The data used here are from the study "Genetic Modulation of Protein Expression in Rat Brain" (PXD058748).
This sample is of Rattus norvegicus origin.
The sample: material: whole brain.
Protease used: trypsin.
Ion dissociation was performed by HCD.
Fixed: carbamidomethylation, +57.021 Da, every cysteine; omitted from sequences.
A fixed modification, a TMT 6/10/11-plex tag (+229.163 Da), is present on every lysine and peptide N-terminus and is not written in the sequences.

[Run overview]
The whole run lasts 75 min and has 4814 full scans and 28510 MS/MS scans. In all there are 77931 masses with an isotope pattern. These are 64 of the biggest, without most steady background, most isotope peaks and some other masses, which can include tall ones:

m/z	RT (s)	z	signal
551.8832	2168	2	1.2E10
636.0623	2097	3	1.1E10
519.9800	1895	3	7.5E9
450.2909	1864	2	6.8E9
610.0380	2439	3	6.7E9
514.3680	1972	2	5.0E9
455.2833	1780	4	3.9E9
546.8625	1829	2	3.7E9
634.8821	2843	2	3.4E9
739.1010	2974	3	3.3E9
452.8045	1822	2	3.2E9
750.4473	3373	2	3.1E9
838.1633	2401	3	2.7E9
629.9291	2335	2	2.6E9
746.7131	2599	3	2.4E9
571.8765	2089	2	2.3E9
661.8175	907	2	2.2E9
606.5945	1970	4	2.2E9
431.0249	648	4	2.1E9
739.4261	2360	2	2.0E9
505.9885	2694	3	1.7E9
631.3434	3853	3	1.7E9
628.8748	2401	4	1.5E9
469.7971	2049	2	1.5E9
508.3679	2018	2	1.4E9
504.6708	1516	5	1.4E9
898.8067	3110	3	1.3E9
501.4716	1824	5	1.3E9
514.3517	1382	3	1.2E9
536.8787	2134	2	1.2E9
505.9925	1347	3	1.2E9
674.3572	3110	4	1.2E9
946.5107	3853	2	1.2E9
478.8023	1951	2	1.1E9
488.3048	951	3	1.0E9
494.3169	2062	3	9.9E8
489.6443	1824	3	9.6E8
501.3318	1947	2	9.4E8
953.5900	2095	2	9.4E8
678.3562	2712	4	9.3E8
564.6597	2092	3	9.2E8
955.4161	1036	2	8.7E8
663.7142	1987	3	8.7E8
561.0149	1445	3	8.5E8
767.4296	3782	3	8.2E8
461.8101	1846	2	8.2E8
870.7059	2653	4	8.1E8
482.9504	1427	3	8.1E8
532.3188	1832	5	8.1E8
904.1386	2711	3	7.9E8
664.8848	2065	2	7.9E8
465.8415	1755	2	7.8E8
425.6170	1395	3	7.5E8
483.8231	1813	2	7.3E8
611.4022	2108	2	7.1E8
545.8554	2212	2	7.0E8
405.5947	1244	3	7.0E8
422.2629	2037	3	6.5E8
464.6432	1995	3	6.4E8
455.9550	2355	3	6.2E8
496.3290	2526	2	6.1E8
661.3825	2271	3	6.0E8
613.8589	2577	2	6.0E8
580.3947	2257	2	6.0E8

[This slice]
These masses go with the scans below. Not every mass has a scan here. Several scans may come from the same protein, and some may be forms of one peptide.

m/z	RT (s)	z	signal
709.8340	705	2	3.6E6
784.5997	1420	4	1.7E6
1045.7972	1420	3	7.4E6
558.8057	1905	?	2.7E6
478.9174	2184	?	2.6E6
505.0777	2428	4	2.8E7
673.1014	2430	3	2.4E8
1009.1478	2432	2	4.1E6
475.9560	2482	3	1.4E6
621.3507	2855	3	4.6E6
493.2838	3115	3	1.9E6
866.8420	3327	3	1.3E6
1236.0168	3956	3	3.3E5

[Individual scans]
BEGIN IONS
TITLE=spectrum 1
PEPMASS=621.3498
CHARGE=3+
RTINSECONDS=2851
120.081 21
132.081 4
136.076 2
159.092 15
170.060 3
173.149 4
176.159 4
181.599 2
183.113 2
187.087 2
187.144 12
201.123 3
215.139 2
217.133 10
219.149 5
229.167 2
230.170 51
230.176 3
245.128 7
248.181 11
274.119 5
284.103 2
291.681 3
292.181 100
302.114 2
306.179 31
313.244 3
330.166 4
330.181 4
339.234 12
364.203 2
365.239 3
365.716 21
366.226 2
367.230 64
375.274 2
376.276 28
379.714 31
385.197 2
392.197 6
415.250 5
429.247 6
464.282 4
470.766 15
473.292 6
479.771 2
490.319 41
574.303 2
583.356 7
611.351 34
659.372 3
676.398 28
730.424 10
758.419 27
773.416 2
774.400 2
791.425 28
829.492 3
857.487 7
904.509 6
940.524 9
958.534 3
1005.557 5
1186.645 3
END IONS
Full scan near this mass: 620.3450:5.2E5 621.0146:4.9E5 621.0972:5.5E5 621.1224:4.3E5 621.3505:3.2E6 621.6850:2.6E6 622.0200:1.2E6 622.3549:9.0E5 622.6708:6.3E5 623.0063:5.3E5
Leading candidate: HPFFVTIDWNK, probability 99%
Source protein: Ribosomal protein S6 kinase (Rps6ka2, A0A8I6AWJ2)
Annotated peaks: 376.276 = y1; 490.319 = y2; 676.398 = y3; 791.425 = y4; 904.509 = y5; 1005.557 = y6; 367.230 = b1; 464.282 = b2; 611.351 = b3; 306.179 = b3^2+; 758.419 = b4; 379.714 = b4^2+; 857.487 = b5; 429.247 = b5^2+; 958.534 = b6; 479.771 = b6^2+; 1186.645 = b8; 473.292 = y2-17; 659.372 = y3-17; 773.416 = y4-18; 774.400 = y4-17; 940.524 = b6-18; 470.766 = b6-18^2+; 339.234 = a1; 583.356 = a3; 730.424 = a4; 829.492 = a5; 183.113 = internal-VT-18; 187.144 = internal-TI-28; 201.123 = internal-VT; 215.139 = internal-TI; 217.133 = internal-PF-28; 245.128 = internal-PF; 274.119 = internal-DW-28; 302.114 = internal-DW; 330.166 = internal-TID; 392.197 = internal-PFF; 120.081 = Imm-F; 159.092 = Imm-W; 230.170 = whole tag

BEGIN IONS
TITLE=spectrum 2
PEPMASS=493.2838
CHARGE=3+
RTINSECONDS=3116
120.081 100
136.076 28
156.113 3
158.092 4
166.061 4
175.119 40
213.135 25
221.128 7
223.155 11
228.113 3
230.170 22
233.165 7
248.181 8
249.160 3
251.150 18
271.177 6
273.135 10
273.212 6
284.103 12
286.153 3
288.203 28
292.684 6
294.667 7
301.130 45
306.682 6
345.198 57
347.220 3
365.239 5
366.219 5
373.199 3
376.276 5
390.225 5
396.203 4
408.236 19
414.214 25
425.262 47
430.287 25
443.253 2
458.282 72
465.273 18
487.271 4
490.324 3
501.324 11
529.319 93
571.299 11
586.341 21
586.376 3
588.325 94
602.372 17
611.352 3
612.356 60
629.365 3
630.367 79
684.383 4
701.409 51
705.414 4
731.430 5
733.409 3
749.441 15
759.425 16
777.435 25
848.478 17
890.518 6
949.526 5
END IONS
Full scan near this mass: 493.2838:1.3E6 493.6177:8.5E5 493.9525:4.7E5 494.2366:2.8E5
Leading candidate: DLATFLYHLR, probability 99%
Source protein: RCG27287, isoform CRA_a (Slc12a6, A6HP46)
Annotated peaks: 175.119 = y1; 288.203 = y2; 425.262 = y3; 213.135 = y3^2+; 588.325 = y4; 294.667 = y4^2+; 701.409 = y5; 848.478 = y6; 949.526 = y7; 345.198 = b1; 458.282 = b2; 529.319 = b3; 630.367 = b4; 777.435 = b5; 890.518 = b6; 158.092 = y1-17; 271.177 = y2-17; 408.236 = y3-17; 571.299 = y4-17; 286.153 = y4-17^2+; 684.383 = y5-17; 612.356 = b4-18; 759.425 = b5-18; 430.287 = a2; 501.324 = a3; 602.372 = a4; 749.441 = a5; 223.155 = internal-HL-28; 251.150 = internal-HL; 273.135 = internal-YH-28; 301.130 = internal-YH; 414.214 = internal-LYH; 120.081 = Imm-F; 136.076 = Imm-Y; 230.170 = whole tag

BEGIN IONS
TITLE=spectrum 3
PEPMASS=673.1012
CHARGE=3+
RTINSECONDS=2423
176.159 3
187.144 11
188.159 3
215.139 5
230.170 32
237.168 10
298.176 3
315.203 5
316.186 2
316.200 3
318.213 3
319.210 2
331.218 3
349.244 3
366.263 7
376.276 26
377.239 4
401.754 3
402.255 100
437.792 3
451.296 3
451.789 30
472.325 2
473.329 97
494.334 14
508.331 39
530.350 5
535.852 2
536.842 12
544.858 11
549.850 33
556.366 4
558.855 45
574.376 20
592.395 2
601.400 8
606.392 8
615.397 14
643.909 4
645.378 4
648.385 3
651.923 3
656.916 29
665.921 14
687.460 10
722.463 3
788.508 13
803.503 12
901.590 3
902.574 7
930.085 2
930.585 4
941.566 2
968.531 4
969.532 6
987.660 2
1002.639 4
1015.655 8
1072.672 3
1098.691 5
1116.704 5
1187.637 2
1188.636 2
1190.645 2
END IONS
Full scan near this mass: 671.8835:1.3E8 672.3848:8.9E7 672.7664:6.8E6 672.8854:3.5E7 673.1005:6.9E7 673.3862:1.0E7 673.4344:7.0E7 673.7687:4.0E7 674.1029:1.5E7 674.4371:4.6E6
Leading candidate: TKDVLTITLTPK, probability 99%
Source protein: Ig gamma-2A chain C region (Igg-2a, P20760)
Annotated peaks: 376.276 = y1; 473.329 = y2; 237.168 = y2^2+; 574.376 = y3; 687.460 = y4; 788.508 = y5; 901.590 = y6; 451.296 = y6^2+; 1002.639 = y7; 331.218 = b1; 803.503 = b3; 402.255 = b3^2+; 902.574 = b4; 451.789 = b4^2+; 1015.655 = b5; 508.331 = b5^2+; 1116.704 = b6; 558.855 = b6^2+; 615.397 = b7^2+; 665.921 = b8^2+; 722.463 = b9^2+; 556.366 = y3-18; 1098.691 = b6-18; 549.850 = b6-18^2+; 606.392 = b7-18^2+; 656.916 = b8-18^2+; 987.660 = a5; 187.144 = internal-LT-28; 215.139 = internal-LT; 298.176 = internal-TIT-18; 316.186 = internal-TIT; 230.170 = whole tag

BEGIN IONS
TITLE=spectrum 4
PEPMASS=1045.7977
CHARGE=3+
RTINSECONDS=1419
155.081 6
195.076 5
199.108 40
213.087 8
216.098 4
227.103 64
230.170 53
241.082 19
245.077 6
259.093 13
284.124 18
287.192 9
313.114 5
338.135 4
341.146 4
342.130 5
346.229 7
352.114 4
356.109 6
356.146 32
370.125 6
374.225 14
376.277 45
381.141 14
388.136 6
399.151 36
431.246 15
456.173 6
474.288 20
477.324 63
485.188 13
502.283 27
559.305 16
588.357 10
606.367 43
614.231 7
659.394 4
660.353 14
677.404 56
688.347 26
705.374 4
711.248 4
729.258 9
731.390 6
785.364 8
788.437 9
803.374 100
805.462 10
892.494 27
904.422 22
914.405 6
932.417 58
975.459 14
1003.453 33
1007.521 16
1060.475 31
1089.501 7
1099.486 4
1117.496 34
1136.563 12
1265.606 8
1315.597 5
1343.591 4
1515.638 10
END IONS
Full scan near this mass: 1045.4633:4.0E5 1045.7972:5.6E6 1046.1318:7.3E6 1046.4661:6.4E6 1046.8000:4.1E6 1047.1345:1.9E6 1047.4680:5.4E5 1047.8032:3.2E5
Leading candidate: GSGAGEDEAGGPEGDPEEEEDSQAETK, probability 99%
Source protein: Transforming, acidic coiled-coil containing protein 1 (Tacc1, A0ABK0LGK2)
Annotated peaks: 376.277 = y1; 477.324 = y2; 606.367 = y3; 677.404 = y4; 805.462 = y5; 892.494 = y6; 1007.521 = y7; 1136.563 = y8; 1265.606 = y9; 287.192 = b1; 374.225 = b2; 431.246 = b3; 502.283 = b4; 559.305 = b5; 688.347 = b6; 803.374 = b7; 932.417 = b8; 1003.453 = b9; 1060.475 = b10; 1117.496 = b11; 1343.591 = b13; 1515.638 = b15; 588.357 = y3-18; 659.394 = y4-18; 788.437 = y5-17; 785.364 = b7-18; 914.405 = b8-18; 1099.486 = b11-18; 346.229 = a2; 474.288 = a4; 660.353 = a6; 904.422 = a8; 975.459 = a9; 1089.501 = a11; 1315.597 = a13; 155.081 = internal-GP; 199.108 = internal-PE-28; 213.087 = internal-DP; 216.098 = internal-SQ; 227.103 = internal-PE; 241.082 = internal-EE-18; 245.077 = internal-ED; 259.093 = internal-EE; 284.124 = internal-GPE; 338.135 = internal-PEE-18; 341.146 = internal-GGPE; 342.130 = internal-DPE; 356.146 = internal-PEE; 370.125 = internal-EEE-18; 388.136 = internal-EEE; 399.151 = internal-PEGD; 485.188 = internal-PEEE; 614.231 = internal-PEEEE; 729.258 = internal-PEEEED; 230.170 = whole tag

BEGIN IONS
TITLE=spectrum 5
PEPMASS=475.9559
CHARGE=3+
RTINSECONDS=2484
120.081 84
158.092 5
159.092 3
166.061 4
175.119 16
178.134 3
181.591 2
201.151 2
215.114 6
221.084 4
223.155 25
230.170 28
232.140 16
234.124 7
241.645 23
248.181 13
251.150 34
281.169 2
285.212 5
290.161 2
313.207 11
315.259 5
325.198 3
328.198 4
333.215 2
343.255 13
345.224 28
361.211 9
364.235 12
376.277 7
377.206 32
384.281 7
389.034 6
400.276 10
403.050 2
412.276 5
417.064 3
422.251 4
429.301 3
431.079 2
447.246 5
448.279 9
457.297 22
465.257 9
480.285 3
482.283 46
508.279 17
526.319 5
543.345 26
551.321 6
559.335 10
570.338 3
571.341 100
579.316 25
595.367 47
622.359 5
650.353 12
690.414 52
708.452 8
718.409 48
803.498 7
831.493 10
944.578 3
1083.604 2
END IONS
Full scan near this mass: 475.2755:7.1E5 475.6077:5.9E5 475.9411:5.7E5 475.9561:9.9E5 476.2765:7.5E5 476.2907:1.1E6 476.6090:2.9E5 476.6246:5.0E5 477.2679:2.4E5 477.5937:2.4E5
Leading candidate: LGGNFIIHIGR, probability 99%
Source protein: Leucine-rich repeat and fibronectin type-III domain-containing protein 2 (Lrfn2, Q460M5)
Annotated peaks: 175.119 = y1; 232.140 = y2; 345.224 = y3; 482.283 = y4; 241.645 = y4^2+; 595.367 = y5; 708.452 = y6; 1083.604 = y10; 343.255 = b1; 400.276 = b2; 457.297 = b3; 571.341 = b4; 718.409 = b5; 831.493 = b6; 944.578 = b7; 158.092 = y1-17; 215.114 = y2-17; 328.198 = y3-17; 465.257 = y4-17; 315.259 = a1; 429.301 = a3; 543.345 = a4; 690.414 = a5; 803.498 = a6; 223.155 = internal-IH-28; 251.150 = internal-IH; 364.235 = internal-IIH; 120.081 = Imm-F; 230.170 = whole tag

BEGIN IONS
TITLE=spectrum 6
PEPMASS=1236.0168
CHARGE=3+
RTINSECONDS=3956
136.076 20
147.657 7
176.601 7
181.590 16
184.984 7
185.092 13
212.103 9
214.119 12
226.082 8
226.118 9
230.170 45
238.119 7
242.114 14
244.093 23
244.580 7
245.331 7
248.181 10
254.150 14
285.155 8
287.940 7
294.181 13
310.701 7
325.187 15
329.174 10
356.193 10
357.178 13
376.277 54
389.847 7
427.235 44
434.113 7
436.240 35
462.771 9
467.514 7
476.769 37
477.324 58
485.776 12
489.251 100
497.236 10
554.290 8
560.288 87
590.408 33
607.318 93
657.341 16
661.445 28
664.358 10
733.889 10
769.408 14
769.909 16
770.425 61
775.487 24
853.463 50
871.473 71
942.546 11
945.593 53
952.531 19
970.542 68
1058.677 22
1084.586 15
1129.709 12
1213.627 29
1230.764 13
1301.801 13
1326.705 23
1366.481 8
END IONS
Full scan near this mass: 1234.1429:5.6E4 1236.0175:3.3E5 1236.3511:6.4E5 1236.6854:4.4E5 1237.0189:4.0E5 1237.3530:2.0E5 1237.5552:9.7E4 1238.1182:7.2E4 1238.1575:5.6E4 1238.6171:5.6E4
Leading candidate: SGDAPLTVNELGTAYVSATTGAVATALGLNALTK, probability 99%
Source protein: Sideroflexin-1 (Sfxn1, Q63965)
Annotated peaks: 376.277 = y1; 477.324 = y2; 590.408 = y3; 661.445 = y4; 775.487 = y5; 945.593 = y7; 1058.677 = y8; 1129.709 = y9; 1230.764 = y10; 1301.801 = y11; 489.251 = b3; 560.288 = b4; 657.341 = b5; 770.425 = b6; 871.473 = b7; 970.542 = b8; 1084.586 = b9; 1213.627 = b10; 1326.705 = b11; 853.463 = b7-18; 952.531 = b8-18; 942.546 = a8; 214.119 = internal-VN; 226.082 = internal-NE-18; 244.093 = internal-NE; 285.155 = internal-GLN; 356.193 = internal-GLNA; 357.178 = internal-NEL; 136.076 = Imm-Y; 230.170 = whole tag

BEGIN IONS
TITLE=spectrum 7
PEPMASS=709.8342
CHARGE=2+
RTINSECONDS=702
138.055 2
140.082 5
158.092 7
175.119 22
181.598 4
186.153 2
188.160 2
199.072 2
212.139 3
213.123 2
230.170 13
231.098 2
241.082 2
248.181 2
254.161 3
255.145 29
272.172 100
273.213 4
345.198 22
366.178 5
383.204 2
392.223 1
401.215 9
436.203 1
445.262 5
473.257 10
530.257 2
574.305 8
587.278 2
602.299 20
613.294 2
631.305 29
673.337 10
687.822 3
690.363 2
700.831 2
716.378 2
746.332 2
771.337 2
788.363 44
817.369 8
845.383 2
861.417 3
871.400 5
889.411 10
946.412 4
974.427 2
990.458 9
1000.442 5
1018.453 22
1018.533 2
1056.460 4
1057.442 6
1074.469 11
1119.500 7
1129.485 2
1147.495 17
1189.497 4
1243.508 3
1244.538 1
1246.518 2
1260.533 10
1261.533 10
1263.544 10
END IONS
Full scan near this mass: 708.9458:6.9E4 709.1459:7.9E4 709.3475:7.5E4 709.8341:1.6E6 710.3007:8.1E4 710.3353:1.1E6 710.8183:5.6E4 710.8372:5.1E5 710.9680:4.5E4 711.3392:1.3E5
Leading candidate: DQEADTEEPR, probability 99%
Source protein: Zinc finger protein 483 (Zfp483, A6KDV6)
Annotated peaks: 175.119 = y1; 272.172 = y2; 401.215 = y3; 530.257 = y4; 631.305 = y5; 746.332 = y6; 817.369 = y7; 946.412 = y8; 1074.469 = y9; 345.198 = b1; 473.257 = b2; 602.299 = b3; 673.337 = b4; 788.363 = b5; 889.411 = b6; 1018.453 = b7; 1147.495 = b8; 1244.538 = b9; 158.092 = y1-17; 254.161 = y2-18; 255.145 = y2-17; 383.204 = y3-18; 613.294 = y5-18; 1056.460 = y9-18; 1057.442 = y9-17; 771.337 = b5-17; 871.400 = b6-18; 1000.442 = b7-18; 1129.485 = b8-18; 445.262 = a2; 574.305 = a3; 861.417 = a6; 990.458 = a7; 1119.500 = a8; 700.831 = parent-18^2+; 231.098 = internal-TE; 230.170 = whole tag

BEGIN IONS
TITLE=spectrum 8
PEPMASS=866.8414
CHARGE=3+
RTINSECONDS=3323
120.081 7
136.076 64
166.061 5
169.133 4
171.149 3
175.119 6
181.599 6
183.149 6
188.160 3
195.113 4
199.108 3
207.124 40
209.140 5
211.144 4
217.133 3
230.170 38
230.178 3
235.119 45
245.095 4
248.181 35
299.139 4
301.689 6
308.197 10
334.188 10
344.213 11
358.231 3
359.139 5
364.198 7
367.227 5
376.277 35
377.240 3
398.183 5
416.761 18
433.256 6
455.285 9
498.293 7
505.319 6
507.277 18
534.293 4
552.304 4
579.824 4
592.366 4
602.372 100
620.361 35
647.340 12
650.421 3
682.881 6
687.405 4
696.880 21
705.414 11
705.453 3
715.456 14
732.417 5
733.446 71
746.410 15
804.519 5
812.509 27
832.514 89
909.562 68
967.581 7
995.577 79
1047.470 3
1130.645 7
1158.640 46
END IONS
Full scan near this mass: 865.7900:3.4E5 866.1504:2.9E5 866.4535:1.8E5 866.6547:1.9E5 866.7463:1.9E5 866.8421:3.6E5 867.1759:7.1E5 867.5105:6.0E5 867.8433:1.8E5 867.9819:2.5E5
Leading candidate: NYLLVYYPHVVVPPLPEK, probability 99%
Source protein: Sorting nexin-4 (Snx4, A0A8I6AAD8)
Annotated peaks: 376.277 = y1; 505.319 = y2; 602.372 = y3; 301.689 = y3^2+; 715.456 = y4; 358.231 = y4^2+; 812.509 = y5; 909.562 = y6; 455.285 = y6^2+; 344.213 = b1; 507.277 = b2; 620.361 = b3; 733.446 = b4; 832.514 = b5; 995.577 = b6; 1158.640 = b7; 696.880 = b9^2+; 746.410 = b10^2+; 592.366 = a3; 705.453 = a4; 804.519 = a5; 967.581 = a6; 1130.645 = a7; 183.149 = internal-PL-28; 195.113 = internal-PP; 207.124 = internal-PH-28; 211.144 = internal-PL; 235.119 = internal-PH; 308.197 = internal-PPL; 334.188 = internal-PHV; 398.183 = internal-YPH; 433.256 = internal-PHVV; 534.293 = internal-PPLPE; 136.076 = Imm-Y; 230.170 = whole tag

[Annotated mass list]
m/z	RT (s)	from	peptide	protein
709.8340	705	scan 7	DQEADTEEPR	Zfp483
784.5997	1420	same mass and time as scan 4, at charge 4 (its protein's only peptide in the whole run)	GSGAGEDEAGGPEGDPEEEEDSQAETK	Tacc1 (rests on one peptide)
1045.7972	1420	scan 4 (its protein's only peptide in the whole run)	GSGAGEDEAGGPEGDPEEEEDSQAETK	Tacc1 (rests on one peptide)
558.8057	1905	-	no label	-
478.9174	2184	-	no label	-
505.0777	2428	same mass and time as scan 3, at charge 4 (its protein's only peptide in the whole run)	TKDVLTITLTPK	Igg-2a (rests on one peptide)
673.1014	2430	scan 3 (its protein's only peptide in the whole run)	TKDVLTITLTPK	Igg-2a (rests on one peptide)
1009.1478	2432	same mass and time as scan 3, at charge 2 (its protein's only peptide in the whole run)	TKDVLTITLTPK	Igg-2a (rests on one peptide)
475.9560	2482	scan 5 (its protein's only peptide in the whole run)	LGGNFIIHIGR	Lrfn2 (rests on one peptide)
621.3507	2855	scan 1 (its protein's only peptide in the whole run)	HPFFVTIDWNK	Rps6ka2 (rests on one peptide)
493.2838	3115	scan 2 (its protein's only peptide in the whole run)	DLATFLYHLR	Slc12a6 (rests on one peptide)
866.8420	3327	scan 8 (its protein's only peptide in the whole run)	NYLLVYYPHVVVPPLPEK	Snx4 (rests on one peptide)
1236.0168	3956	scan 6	SGDAPLTVNELGTAYVSATTGAVATALGLNALTK	Sfxn1